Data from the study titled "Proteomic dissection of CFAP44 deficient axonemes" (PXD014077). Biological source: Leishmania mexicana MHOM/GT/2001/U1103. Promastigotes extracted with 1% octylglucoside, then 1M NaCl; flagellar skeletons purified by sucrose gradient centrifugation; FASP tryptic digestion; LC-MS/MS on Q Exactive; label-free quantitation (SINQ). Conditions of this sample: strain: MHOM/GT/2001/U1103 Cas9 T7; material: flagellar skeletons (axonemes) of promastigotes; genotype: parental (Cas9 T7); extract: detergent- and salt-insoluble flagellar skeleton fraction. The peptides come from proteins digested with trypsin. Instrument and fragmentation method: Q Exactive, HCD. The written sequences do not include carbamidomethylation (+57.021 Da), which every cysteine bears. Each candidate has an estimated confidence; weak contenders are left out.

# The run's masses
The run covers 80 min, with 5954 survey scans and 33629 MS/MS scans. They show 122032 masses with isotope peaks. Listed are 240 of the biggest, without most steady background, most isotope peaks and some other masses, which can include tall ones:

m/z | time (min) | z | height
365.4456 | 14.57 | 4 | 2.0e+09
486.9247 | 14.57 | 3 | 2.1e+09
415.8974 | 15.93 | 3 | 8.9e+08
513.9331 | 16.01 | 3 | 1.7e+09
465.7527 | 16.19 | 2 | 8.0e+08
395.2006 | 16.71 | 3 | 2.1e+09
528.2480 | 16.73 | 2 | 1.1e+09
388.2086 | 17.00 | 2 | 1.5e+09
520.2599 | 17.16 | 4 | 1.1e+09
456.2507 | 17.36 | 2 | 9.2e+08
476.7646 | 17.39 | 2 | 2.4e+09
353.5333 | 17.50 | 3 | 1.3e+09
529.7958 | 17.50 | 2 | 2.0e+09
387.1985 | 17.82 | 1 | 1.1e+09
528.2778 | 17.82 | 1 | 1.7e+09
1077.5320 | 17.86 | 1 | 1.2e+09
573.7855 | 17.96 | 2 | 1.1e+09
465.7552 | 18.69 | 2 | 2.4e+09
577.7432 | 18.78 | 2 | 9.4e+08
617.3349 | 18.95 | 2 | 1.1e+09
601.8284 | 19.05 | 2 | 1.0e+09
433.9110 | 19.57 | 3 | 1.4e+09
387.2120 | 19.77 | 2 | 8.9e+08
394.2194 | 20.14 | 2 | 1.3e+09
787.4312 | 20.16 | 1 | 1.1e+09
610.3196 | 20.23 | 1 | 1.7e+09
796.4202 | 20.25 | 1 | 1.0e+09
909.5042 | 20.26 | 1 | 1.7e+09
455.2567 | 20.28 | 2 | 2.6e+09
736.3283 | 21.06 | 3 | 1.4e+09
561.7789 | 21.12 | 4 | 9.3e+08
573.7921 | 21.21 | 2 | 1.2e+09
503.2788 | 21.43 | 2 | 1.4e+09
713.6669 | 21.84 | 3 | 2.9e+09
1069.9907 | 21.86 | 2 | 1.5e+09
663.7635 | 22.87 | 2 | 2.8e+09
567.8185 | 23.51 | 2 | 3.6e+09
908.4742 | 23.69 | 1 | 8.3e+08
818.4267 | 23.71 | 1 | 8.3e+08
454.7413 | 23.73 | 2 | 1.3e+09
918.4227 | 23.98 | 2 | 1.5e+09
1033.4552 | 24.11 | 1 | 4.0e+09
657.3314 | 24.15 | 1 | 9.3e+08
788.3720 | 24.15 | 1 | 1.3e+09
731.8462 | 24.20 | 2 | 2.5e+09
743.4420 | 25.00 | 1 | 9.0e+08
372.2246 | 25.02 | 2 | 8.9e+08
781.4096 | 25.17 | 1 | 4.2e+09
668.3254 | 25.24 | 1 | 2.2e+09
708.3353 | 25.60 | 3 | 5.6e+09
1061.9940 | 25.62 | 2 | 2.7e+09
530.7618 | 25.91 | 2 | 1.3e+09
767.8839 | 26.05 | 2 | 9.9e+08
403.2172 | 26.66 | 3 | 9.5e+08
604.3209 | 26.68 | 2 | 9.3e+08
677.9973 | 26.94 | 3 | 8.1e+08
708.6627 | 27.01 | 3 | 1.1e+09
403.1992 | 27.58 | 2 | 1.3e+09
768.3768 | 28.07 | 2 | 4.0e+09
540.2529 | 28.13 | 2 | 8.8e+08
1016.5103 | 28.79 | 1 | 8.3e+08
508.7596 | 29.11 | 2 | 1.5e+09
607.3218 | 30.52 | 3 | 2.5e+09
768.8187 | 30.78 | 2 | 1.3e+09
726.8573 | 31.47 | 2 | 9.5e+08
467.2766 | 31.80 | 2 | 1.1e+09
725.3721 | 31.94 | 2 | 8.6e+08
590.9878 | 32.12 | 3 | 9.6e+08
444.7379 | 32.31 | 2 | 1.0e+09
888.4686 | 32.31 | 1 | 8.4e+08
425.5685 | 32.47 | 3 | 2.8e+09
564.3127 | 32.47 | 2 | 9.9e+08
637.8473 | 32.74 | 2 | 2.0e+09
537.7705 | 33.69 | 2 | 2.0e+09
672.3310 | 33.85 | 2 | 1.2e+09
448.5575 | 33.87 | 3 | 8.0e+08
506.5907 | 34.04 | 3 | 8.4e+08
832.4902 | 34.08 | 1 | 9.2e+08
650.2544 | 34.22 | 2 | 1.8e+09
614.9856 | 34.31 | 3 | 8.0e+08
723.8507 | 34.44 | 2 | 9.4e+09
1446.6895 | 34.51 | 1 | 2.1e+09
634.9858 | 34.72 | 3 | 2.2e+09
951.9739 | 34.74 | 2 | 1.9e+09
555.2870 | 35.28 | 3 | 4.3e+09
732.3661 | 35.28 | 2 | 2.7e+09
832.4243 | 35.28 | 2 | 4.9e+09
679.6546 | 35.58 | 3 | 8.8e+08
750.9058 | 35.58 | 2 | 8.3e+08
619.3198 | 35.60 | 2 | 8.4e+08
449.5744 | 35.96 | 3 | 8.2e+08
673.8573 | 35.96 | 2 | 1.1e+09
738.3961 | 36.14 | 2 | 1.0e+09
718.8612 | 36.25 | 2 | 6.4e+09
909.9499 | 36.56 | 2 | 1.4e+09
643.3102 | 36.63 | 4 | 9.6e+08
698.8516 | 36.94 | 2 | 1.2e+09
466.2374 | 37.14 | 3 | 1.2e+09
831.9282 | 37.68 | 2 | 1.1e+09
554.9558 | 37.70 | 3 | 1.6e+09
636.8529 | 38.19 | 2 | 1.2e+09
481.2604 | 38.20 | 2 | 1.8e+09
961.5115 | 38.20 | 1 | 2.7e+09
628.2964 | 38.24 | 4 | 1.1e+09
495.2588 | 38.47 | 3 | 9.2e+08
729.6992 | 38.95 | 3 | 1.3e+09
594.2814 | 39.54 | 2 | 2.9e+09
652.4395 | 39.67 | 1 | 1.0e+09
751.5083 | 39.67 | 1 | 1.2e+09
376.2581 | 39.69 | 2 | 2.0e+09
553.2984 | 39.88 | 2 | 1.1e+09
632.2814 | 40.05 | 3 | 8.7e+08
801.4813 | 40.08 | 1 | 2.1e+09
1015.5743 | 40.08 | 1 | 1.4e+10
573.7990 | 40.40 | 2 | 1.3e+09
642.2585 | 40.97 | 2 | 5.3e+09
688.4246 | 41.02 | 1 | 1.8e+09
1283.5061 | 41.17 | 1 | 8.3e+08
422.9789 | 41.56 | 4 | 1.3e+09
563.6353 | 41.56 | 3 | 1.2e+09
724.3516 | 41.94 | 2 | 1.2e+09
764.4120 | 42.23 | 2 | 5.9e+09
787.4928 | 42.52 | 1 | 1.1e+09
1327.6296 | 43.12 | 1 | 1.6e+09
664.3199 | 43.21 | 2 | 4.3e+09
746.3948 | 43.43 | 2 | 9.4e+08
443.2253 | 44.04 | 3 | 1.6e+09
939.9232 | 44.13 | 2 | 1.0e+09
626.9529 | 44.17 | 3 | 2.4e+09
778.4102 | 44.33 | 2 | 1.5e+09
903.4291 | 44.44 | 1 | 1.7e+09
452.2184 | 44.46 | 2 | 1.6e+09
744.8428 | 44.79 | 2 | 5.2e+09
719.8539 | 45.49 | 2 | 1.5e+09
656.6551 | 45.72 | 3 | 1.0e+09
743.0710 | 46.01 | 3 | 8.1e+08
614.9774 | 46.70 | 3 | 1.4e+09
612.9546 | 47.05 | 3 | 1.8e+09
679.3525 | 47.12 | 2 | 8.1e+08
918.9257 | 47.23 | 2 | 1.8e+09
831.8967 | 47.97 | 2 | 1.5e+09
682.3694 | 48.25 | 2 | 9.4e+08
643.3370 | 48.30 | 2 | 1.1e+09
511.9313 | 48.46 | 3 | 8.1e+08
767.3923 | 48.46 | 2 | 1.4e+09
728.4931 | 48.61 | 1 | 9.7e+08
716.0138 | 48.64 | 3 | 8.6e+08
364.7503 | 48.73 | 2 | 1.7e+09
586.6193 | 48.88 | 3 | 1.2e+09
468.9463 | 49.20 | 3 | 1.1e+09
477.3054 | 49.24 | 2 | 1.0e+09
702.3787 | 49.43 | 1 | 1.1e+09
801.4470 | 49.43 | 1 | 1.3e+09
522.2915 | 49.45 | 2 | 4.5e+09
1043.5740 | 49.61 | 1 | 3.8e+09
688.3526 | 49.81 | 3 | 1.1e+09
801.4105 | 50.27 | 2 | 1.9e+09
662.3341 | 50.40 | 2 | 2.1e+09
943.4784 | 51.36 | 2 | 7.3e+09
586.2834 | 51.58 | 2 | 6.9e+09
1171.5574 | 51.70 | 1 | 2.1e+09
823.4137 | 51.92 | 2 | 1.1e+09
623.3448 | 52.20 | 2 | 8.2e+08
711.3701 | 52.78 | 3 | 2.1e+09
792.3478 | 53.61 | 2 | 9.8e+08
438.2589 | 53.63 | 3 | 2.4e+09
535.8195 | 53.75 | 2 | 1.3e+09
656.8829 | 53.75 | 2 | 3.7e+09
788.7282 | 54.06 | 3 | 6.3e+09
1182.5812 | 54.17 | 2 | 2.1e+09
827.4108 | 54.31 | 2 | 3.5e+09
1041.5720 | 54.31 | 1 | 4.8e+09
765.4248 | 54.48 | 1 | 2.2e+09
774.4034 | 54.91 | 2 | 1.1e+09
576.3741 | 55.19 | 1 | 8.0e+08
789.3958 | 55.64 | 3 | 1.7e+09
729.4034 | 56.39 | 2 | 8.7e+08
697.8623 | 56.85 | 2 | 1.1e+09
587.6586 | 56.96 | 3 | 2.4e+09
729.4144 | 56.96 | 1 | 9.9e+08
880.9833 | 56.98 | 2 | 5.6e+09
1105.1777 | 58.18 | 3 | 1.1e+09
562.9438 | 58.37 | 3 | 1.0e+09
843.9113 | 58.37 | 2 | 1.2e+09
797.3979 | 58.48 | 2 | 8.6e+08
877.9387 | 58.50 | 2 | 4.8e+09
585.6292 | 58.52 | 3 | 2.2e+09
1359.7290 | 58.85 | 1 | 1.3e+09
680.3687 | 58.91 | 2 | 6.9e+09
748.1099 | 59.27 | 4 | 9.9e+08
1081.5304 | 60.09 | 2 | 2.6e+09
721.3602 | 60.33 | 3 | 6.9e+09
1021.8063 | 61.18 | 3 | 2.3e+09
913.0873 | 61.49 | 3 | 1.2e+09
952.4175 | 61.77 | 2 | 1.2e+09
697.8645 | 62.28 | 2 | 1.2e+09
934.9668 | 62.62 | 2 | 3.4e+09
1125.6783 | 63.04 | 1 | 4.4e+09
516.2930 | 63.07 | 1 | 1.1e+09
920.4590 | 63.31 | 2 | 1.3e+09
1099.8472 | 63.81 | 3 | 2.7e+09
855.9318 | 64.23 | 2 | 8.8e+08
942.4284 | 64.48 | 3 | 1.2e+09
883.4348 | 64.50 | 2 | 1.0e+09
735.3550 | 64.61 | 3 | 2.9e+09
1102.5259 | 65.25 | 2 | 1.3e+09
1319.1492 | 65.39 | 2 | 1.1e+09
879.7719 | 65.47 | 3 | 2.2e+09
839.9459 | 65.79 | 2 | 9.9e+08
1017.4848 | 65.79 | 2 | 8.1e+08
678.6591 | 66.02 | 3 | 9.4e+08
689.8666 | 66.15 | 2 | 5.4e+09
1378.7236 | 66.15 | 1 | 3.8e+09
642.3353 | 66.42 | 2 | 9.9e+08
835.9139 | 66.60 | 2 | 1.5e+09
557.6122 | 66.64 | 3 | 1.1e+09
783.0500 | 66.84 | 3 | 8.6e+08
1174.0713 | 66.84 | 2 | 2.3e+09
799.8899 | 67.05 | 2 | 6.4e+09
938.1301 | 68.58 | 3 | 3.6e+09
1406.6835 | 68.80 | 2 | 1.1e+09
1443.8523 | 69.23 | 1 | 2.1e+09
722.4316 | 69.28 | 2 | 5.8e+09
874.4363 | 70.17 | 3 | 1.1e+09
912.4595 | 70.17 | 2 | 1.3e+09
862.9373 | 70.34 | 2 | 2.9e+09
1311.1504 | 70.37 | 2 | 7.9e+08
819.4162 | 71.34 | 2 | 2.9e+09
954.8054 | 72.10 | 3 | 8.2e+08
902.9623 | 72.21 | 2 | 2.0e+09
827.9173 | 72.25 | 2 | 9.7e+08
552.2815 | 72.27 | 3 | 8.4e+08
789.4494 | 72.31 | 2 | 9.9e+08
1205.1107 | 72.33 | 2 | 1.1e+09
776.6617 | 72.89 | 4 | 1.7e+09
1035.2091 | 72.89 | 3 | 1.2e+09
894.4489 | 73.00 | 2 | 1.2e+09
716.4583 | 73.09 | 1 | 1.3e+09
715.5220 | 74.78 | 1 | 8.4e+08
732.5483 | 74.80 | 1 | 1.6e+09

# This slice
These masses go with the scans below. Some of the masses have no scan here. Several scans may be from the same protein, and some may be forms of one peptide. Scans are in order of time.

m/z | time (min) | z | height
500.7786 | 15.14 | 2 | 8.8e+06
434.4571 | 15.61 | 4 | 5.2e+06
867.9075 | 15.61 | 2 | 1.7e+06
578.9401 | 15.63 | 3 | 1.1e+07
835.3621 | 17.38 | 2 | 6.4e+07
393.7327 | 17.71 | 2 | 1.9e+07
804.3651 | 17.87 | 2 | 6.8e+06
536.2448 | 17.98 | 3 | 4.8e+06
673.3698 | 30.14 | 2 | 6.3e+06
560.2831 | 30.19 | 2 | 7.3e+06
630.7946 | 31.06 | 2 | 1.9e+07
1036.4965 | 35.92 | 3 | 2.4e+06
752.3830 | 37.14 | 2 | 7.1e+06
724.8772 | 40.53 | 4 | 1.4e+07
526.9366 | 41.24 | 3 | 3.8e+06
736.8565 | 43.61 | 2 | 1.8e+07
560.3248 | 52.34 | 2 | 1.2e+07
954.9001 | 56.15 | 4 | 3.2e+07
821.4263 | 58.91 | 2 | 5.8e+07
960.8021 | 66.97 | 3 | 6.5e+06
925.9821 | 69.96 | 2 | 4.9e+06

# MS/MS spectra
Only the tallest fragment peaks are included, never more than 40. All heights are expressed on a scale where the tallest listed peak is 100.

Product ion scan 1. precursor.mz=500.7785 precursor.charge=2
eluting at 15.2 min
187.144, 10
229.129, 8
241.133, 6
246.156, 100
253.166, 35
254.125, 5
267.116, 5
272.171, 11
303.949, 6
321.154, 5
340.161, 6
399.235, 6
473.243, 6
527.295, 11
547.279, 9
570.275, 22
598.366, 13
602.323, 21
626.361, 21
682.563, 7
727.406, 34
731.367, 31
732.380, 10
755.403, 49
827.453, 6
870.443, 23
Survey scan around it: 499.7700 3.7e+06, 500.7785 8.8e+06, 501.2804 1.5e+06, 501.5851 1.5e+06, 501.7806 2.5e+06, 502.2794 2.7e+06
Annotation: 229.129 y2-NH3; 246.156 y2; 253.166 b2-NH3; 399.235 b3; 527.295 b4; 598.366 a5; 602.323 y5; 626.361 b5; 727.406 a6; 731.367 y6; 755.403 b6; 870.443 y7-NH3
ID: LREQVEAR
Confidence in the match: confident, 99%

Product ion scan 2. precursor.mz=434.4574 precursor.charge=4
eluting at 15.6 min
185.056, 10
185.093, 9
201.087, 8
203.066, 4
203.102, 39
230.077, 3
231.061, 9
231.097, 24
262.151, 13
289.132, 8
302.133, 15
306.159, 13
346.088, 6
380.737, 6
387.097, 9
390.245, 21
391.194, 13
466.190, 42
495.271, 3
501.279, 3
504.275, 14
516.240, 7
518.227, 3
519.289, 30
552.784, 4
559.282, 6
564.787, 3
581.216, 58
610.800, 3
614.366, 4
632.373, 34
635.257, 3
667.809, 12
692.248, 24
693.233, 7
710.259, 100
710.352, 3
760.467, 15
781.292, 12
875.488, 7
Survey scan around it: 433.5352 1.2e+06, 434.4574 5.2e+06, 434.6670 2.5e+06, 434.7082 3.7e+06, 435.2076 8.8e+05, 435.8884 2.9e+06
Annotation: 203.102 a2; 231.097 b2; 302.133 b3; 346.088 internal-DDD; 380.737 y6²⁺; 390.245 y3; 495.271 y8²⁺; 501.279 y4-H2O; 519.289 y4; 552.784 y9²⁺; 614.366 y5-H2O; 632.373 y5; 667.809 y11²⁺; 760.467 y6; 875.488 y7
ID: TEAVDDDNDKIESRK
Confidence in the match: confident, 99%

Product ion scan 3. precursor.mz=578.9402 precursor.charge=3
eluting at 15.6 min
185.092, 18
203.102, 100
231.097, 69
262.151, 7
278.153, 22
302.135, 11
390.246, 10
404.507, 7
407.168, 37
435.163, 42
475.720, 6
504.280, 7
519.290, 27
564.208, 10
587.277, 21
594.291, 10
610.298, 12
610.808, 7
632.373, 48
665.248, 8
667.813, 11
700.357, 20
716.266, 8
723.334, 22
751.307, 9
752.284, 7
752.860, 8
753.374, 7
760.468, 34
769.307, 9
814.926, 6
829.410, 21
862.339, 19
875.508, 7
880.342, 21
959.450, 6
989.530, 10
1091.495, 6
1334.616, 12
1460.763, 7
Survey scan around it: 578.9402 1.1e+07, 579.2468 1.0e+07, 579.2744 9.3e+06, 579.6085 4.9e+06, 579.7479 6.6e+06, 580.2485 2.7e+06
Same neutral mass as scan 2, at another charge and at about the same time. Shared peaks include that scan's b2, b3, y3, y4, y5, y6 and y11²⁺.
Annotation: 203.102 a2; 231.097 b2; 302.135 b3; 390.246 y3; 519.290 y4; 610.298 y10²⁺; 632.373 y5; 667.813 y11²⁺; 752.860 y13²⁺; 760.468 y6; 989.530 y8; 1334.616 y11
ID: TEAVDDDNDKIESRK
Confidence in the match: probable, 90%

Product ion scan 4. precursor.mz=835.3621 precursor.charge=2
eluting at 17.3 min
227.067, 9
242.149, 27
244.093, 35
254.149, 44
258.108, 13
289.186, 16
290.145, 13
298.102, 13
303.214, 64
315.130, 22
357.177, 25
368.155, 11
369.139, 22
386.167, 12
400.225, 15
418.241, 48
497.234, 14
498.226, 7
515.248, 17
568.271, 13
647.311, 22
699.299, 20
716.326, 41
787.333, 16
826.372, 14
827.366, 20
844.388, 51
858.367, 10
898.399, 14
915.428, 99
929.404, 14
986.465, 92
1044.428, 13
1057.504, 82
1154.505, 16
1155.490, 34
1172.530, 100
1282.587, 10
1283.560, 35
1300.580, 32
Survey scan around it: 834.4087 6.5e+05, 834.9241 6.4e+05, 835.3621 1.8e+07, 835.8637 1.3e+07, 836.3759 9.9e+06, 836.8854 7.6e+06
Annotation: nothing assigned
ID: unidentified

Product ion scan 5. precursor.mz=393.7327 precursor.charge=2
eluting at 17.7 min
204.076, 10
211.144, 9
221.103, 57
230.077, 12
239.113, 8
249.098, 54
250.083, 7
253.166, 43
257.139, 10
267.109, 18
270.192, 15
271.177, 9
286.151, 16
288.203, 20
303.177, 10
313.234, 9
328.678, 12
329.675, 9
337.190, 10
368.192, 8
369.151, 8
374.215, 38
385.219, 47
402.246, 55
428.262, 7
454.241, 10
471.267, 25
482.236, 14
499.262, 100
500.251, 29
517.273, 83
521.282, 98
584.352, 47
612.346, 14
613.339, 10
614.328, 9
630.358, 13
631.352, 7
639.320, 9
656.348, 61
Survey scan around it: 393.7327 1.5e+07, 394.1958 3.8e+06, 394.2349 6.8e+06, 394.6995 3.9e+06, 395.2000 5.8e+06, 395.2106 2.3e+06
Annotation: 230.077 internal-GGD; 253.166 b2-NH3; 270.192 b2; 271.177 y2-NH3; 288.203 y2; 328.678 y6-NH3²⁺; 337.190 y6²⁺; 385.219 parent-NH3²⁺; 471.267 a5; 482.236 b5-NH3; 499.262 b5; 500.251 y5-NH3; 517.273 y5; 584.352 a6; 612.346 b6; 656.348 y6-NH3
ID: LRGGDLR
Confidence in the match: likely, 75%

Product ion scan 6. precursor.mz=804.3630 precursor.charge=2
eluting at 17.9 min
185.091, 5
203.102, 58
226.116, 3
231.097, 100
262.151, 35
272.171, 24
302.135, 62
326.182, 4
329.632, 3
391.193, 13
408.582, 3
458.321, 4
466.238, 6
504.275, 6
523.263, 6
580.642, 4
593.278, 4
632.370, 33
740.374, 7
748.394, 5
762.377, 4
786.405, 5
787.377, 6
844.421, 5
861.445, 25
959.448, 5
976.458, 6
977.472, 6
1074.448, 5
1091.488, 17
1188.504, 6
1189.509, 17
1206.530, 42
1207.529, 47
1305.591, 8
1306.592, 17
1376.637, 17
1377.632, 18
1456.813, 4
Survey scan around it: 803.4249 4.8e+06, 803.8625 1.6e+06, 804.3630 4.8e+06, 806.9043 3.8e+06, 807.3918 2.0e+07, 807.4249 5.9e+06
Annotation: 203.102 a2; 231.097 b2; 262.151 y2; 302.135 b3; 391.193 y3; 504.275 y4; 632.370 y5; 844.421 y7-NH3; 861.445 y7; 959.448 y8-NH3; 976.458 y8; 1091.488 y9; 1188.504 y10-H2O; 1189.509 y10-NH3; 1206.530 y10; 1207.529 y10 13C; 1305.591 y11; 1306.592 y11 13C; 1376.637 y12; 1377.632 y12 13C
ID: TEAVDDDNDKIESR at M+1
Confidence in the match: confident, 99%

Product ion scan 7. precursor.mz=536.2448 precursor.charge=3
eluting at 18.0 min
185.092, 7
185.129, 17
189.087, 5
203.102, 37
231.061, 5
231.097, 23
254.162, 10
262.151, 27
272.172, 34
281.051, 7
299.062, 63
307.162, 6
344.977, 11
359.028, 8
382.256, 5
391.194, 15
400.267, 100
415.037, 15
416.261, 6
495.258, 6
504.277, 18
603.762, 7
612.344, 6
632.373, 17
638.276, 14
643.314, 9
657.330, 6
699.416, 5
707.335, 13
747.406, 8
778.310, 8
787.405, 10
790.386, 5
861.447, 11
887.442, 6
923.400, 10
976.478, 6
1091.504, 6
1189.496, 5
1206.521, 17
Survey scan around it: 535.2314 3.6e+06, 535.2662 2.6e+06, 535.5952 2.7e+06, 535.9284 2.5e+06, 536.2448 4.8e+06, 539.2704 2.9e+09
Relative to scan 3, the neutral mass is about 128.09 Da lighter. Recurring here: that scan's b2. Shifted by that mass: scan 3's y4 to 391.194 (y3 here), y5 to 504.277 (y4 here), y6 to 632.373 (y5 here), y8 to 861.447 (y7 here), y11 to 1206.521 (y10 here).
Annotation: 203.102 a2; 231.097 b2; 262.151 y2; 391.194 y3; 504.277 y4; 603.762 y10²⁺; 632.373 y5; 747.406 y6; 861.447 y7; 976.478 y8; 1091.504 y9; 1189.496 y10-NH3; 1206.521 y10
ID: TEAVDDDNDKIESR
Confidence in the match: confident, 99%

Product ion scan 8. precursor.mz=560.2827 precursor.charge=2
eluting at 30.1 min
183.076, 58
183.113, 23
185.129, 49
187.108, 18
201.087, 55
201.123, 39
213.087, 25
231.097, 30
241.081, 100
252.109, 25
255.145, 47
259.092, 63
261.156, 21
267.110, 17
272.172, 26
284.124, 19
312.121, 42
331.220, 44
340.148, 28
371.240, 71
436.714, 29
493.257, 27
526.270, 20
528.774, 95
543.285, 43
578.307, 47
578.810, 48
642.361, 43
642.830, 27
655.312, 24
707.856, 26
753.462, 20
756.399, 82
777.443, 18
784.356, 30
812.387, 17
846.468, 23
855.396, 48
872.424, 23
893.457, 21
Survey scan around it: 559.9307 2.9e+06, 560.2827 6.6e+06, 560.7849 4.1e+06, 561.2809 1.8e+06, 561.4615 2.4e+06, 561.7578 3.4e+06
Annotation: 255.145 y2-NH3; 272.172 y2; 371.240 y3; 543.285 y5; 642.361 y6; 756.399 y7; 893.457 y8
ID: PEHNVGDVPR
Confidence in the match: confident, 99%

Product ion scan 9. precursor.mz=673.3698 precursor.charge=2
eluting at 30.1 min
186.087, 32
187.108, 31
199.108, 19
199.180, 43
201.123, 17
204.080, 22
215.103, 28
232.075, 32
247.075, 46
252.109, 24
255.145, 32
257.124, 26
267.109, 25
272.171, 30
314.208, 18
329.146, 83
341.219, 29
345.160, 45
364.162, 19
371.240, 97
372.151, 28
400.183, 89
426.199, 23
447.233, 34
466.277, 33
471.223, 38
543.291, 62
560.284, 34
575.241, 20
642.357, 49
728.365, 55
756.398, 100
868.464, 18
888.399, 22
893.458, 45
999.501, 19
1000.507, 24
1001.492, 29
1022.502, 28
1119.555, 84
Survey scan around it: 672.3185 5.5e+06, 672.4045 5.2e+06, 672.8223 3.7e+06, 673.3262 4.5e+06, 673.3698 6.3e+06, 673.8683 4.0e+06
Against scan 8, this peptide measures about 226.17 Da heavier. The peaks in common include scan 8's y2, y3, y5, y6, y7 and y8.
Annotation: 187.108 internal-DV-CO; 199.180 a2; 215.103 internal-DV; 252.109 internal-HN; 255.145 y2-NH3; 267.109 internal-EH; 272.171 y2; 364.162 internal-PEH; 371.240 y3; 447.233 y8²⁺; 543.291 y5; 560.284 y10²⁺; 642.357 y6; 756.398 y7; 893.458 y8; 1022.502 y9; 1119.555 y10
ID: LLPEHNVGDVPR
Confidence in the match: probable, 90%

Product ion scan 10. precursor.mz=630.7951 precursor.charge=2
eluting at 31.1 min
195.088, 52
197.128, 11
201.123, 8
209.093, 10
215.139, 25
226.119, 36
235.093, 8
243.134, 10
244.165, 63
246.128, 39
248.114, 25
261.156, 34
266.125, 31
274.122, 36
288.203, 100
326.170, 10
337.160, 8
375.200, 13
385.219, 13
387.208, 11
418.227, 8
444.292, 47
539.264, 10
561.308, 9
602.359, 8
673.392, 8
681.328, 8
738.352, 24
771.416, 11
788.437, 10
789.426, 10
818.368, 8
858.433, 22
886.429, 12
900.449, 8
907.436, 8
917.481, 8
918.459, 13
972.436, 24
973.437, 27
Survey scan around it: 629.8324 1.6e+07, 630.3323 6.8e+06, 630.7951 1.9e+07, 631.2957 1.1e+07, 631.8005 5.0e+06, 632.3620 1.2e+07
Annotation: nothing assigned
ID: none found

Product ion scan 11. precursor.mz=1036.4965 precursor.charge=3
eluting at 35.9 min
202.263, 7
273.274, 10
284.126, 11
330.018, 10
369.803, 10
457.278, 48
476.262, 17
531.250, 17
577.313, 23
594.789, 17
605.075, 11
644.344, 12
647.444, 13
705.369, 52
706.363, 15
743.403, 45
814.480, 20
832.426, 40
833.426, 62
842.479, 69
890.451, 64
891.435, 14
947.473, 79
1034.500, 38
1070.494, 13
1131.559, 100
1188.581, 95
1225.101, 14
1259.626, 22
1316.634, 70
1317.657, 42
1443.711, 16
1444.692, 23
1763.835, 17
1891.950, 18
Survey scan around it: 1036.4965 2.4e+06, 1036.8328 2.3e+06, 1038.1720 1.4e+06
Annotation: 476.262 y4; 531.250 b5; 577.313 y5; 594.789 y14²⁺; 644.344 b6; 705.369 y7; 743.403 b7; 814.480 a8; 833.426 y9; 842.479 b8; 890.451 y10; 947.473 y11; 1034.500 y12; 1131.559 y13; 1188.581 y14; 1259.626 y15; 1316.634 y16; 1444.692 y18
ID: TTGDRIVVGSGTSGGSSGSGAGAGPSGGGAGATGMIR
Confidence in the match: probable, 90%

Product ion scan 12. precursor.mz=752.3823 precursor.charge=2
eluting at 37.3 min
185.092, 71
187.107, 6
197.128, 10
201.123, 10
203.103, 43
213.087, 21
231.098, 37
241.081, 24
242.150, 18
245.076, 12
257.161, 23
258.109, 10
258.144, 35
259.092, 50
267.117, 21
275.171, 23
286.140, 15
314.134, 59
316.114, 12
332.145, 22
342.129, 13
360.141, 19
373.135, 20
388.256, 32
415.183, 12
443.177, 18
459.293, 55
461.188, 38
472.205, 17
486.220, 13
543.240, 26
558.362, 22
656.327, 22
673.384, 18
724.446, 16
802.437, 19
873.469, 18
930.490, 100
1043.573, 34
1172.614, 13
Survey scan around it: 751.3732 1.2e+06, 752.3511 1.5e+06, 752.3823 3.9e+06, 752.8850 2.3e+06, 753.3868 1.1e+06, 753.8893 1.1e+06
Annotation: 185.092 b2-H2O; 203.103 b2; 213.087 internal-TE-H2O; 231.098 internal-TE; 241.081 internal-EE-H2O; 242.150 internal-LQ; 245.076 internal-ED; 257.161 y2-H2O; 258.109 internal-GAE; 258.144 y2-NH3; 259.092 internal-EE; 275.171 y2; 286.140 internal-DVA; 314.134 b3-H2O; 316.114 internal-AED; 332.145 b3; 342.129 internal-TEE-H2O; 360.141 internal-TEE; 373.135 internal-GAED; 388.256 y3; 415.183 internal-AEDV; 443.177 b4-H2O; 459.293 y4; 461.188 b4; 558.362 y5; 673.384 y6; 802.437 y7; 873.469 y8; 930.490 y9; 1043.573 y10; 1172.614 y11
ID: TTEEIGAEDVALQK
Confidence in the match: confident, 99%

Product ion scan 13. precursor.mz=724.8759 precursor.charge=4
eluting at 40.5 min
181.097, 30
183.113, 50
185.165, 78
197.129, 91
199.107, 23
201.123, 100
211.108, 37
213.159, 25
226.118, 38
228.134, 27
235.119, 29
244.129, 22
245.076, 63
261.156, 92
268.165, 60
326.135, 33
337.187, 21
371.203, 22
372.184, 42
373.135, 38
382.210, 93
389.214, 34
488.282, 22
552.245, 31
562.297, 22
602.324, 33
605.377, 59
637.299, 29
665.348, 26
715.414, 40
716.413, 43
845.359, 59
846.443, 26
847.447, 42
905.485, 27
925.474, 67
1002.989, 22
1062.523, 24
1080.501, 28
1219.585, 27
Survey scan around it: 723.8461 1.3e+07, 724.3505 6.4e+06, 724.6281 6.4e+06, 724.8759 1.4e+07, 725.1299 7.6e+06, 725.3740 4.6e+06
Annotation: 185.165 a2; 213.159 b2; 244.129 y2-NH3; 261.156 y2; 925.474 y7; 1002.989 y17²⁺; 1062.523 y8
ID: VLPVAN[Deamidated]PTVGGTDLPHHQHPYYQINK
Confidence in the match: unlikely, 35%
Other possibilities: VLPVANPTVGGTDLPHHQHPYYQINK at M+1, unlikely, 20%
A deamidated peptide is hard to tell from a heavier isotope of the unmodified one.

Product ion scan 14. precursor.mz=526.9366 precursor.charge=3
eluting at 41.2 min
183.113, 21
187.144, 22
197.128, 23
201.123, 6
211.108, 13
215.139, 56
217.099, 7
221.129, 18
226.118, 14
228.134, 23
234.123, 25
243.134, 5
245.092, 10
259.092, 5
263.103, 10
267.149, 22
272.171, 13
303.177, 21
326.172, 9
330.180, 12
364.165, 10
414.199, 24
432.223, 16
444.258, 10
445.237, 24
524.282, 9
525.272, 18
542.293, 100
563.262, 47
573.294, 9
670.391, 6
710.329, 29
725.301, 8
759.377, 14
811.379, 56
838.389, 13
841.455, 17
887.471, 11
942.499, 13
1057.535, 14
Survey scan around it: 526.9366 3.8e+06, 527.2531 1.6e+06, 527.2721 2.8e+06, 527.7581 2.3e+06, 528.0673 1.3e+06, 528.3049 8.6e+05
Annotation: 211.108 b2-NH3; 228.134 b2; 330.180 y3-H2O; 445.237 y4; 524.282 y5-H2O; 525.272 y5-NH3; 542.293 y5; 670.391 y6; 841.455 y8; 942.499 y9; 1057.535 y10
ID: LNFFDTGNKPPSNK
Confidence in the match: confident, 99%

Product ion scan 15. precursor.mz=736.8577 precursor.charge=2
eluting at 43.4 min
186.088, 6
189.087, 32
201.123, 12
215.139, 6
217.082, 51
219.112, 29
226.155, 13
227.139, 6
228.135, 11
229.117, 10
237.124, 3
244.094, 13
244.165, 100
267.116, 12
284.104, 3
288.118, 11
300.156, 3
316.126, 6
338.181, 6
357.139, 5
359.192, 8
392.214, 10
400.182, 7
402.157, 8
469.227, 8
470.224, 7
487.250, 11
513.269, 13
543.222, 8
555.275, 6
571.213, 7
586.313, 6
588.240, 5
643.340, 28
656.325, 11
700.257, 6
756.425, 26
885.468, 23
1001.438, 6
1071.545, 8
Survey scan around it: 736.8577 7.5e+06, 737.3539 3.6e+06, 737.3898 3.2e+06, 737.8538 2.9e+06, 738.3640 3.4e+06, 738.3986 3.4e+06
Annotation: 186.088 internal-AN; 189.087 a2; 217.082 b2; 226.155 y2-H2O; 227.139 y2-NH3; 228.135 internal-VQ; 244.094 internal-QD; 244.165 y2; 288.118 b3; 300.156 internal-ELG; 359.192 y3; 400.182 internal-GVQD; 402.157 b4; 470.224 y4-NH3; 487.250 y4; 571.213 b5-NH3; 586.313 y5; 588.240 b5; 643.340 y6; 700.257 b6-NH3; 756.425 y7; 885.468 y8; 1071.545 y9
ID: SEANWELGVQDPK
Confidence in the match: confident, 99%

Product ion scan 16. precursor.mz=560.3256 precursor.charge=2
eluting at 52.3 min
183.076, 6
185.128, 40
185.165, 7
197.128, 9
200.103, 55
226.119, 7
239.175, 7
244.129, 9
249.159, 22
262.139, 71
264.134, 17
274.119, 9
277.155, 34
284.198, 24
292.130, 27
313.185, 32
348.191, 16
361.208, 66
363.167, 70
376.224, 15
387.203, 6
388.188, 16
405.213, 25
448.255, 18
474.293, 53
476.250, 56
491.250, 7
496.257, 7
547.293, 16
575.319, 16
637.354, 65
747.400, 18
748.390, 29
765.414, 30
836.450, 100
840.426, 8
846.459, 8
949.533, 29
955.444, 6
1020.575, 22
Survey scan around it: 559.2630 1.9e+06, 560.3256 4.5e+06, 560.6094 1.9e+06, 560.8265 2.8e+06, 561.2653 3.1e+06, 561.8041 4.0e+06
Annotation: 185.128 internal-AL; 200.103 internal-AQ; 244.129 y2-H2O; 249.159 internal-YL-CO; 262.139 y2; 264.134 internal-QY-CO; 277.155 internal-YL; 284.198 b3; 292.130 internal-QY; 313.185 internal-LAQ; 361.208 y3; 363.167 internal-AQY; 376.224 internal-YLV; 405.213 internal-QYL; 474.293 y4; 476.250 internal-LAQY; 491.250 internal-YLVD; 637.354 y5; 747.400 y6-H2O; 748.390 y6-NH3; 765.414 y6; 836.450 y7; 949.533 y8; 1020.575 y9
ID: VALAQYLVDK
Confidence in the match: confident, 99%

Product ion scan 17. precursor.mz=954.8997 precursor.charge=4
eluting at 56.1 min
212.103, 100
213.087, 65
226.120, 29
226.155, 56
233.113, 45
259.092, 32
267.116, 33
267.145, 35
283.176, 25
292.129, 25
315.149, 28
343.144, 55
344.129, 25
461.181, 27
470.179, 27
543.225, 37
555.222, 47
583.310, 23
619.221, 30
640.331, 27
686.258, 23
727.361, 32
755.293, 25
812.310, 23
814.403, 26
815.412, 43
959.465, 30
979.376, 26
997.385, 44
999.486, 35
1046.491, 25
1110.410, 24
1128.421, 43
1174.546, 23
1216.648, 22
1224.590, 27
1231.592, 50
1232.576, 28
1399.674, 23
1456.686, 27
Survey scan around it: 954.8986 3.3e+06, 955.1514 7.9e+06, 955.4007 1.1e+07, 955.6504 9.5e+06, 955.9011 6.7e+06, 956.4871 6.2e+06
Annotation: nothing assigned
ID: unidentified

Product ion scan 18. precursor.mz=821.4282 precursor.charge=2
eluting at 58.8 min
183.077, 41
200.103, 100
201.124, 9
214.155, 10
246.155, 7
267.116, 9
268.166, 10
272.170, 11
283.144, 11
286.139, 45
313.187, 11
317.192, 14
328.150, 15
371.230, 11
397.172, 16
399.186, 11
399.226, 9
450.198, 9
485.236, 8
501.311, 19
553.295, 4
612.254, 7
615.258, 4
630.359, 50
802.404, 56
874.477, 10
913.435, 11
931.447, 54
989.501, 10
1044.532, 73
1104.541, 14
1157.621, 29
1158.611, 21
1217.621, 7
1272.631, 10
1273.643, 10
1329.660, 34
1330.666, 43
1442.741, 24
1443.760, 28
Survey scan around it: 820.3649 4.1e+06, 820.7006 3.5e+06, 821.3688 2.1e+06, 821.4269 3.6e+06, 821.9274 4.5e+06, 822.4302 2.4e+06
Annotation: 183.077 b2-NH3; 200.103 b2; 246.155 y2; 286.139 internal-LGD; 313.187 b3; 317.192 y3; 399.226 internal-LGDI; 485.236 b5; 501.311 y5; 630.359 y6; 802.404 y8; 913.435 y9-H2O; 931.447 y9; 1044.532 y10; 1157.621 y11; 1272.631 y12; 1273.643 y12 13C; 1329.660 y13; 1330.666 y13 13C; 1442.741 y14
ID: AQLGDILEGDEALAAR
Confidence in the match: confident, 99%

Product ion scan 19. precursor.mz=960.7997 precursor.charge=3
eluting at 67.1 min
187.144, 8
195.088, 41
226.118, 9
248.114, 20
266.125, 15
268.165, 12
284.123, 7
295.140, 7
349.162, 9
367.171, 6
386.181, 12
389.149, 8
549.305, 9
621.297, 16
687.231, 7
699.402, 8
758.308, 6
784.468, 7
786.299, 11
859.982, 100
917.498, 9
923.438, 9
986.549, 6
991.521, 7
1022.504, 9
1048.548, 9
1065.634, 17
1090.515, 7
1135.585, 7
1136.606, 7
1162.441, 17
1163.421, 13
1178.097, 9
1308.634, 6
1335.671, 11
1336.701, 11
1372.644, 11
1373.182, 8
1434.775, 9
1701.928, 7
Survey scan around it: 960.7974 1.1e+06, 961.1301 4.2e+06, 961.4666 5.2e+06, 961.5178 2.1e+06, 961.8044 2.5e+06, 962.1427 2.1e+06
Annotation: 195.088 b2; 248.114 b3-H2O; 266.125 b3; 268.165 internal-PAV; 284.123 internal-DPA; 349.162 b4-H2O; 367.171 b4; 621.297 y5; 687.231 b6; 758.308 a7; 786.299 b7; 859.982 y15²⁺; 917.498 y16²⁺; 923.438 y7-NH3; 1022.504 y8-NH3; 1135.585 y9-NH3; 1162.441 b10; 1434.775 y12-NH3; 1701.928 y15-NH3
ID: HGATCCVNFDPAVVSILVYRPGYER
Confidence in the match: probable, 90%

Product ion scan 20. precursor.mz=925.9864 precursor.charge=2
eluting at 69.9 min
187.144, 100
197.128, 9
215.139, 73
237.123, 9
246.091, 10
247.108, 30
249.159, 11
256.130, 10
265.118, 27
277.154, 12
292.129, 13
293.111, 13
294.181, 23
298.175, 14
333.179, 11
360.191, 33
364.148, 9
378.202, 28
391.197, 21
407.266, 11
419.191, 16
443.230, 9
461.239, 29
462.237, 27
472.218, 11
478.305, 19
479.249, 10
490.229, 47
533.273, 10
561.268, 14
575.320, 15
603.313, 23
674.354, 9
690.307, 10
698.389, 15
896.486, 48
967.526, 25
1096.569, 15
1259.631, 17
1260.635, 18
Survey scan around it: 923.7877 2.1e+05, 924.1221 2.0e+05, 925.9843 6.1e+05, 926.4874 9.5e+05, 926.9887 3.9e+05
Annotation: 187.144 a2; 197.128 b2-H2O; 215.139 b2; 237.123 internal-YT-CO; 247.108 internal-YT-H2O; 256.130 internal-PTG; 265.118 internal-YT; 277.154 y2-NH3; 292.129 internal-GYA; 293.111 internal-YE; 294.181 y2; 360.191 b3-H2O; 364.148 internal-YEA; 378.202 b3; 407.266 y3; 419.191 internal-PTGY; 461.239 b4-H2O; 478.305 y4; 479.249 b4; 490.229 internal-PTGYA; 603.313 internal-PTGYAI; 698.389 y6; 896.486 y8; 967.526 y9; 1096.569 y10; 1259.631 y11; 1260.635 y11 13C
ID: TLYTLYEAPTGYAIFK
Confidence in the match: confident, 99%

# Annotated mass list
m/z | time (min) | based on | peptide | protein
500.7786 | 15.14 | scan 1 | LREQVEAR | Nucleolar protein 56 (E9AN29)
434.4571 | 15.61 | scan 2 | TEAVDDDNDKIESRK | BRCT domain-containing protein (E9B709)
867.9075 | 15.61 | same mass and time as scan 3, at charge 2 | TEAVDDDNDKIESRK | BRCT domain-containing protein (E9B709)
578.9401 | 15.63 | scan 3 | TEAVDDDNDKIESRK | BRCT domain-containing protein (E9B709)
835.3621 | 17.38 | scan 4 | no label | -
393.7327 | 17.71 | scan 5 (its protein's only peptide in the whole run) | LRGGDLR (uncertain) | Protein kinase domain-containing protein (E9B0T0), if the peptide is right (rests on one peptide)
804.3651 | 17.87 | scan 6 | TEAVDDDNDKIESR at M+1 | BRCT domain-containing protein (E9B709)
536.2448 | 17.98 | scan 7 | TEAVDDDNDKIESR | BRCT domain-containing protein (E9B709)
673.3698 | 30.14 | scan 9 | LLPEHNVGDVPR | Nucleolar protein 56 (E9AN29)
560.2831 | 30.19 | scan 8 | PEHNVGDVPR | Nucleolar protein 56 (E9AN29)
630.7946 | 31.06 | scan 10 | no label | -
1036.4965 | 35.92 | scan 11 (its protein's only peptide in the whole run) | TTGDRIVVGSGTSGGSSGSGAGAGPSGGGAGATGMIR | Synaptobrevin-type transport protein (E9ARZ2) (rests on one peptide)
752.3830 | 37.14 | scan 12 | TTEEIGAEDVALQK | Nucleolar protein 56 (E9AN29)
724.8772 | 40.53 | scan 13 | VLPVAN[Deamidated]PTVGGTDLPHHQHPYYQINK (only a guess) | BRCT domain-containing protein (E9B709), if the peptide is right
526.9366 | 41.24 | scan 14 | LNFFDTGNKPPSNK | Nucleolar protein 56 (E9AN29)
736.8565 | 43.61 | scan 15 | SEANWELGVQDPK | Nucleolar protein 56 (E9AN29)
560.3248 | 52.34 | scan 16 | VALAQYLVDK | Nucleolar protein 56 (E9AN29)
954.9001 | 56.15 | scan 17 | no label | -
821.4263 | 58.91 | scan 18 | AQLGDILEGDEALAAR | Nucleolar protein 56 (E9AN29)
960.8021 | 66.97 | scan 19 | HGATCCVNFDPAVVSILVYRPGYER | BRCT domain-containing protein (E9B709)
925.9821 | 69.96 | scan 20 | TLYTLYEAPTGYAIFK | Nucleolar protein 56 (E9AN29)

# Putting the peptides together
- Scans 1, 8, 9, 12, 14, 15, 16, 18 and 20: 9 peptides of Nucleolar protein 56 (LMXM_10_0210, E9AN29). These scans cover residues 4-19, 22-35, 92-104, 137-148, 238-253, 289-298 and 408-429 of its 474 residues.
- Scans 2, 3, 6, 7 and 19: 3 peptides of BRCT domain-containing protein (LMXM_34_4810, E9B709). These scans cover residues 71-95 and 231-245 of its 382 residues. Scan 13 may belong here too.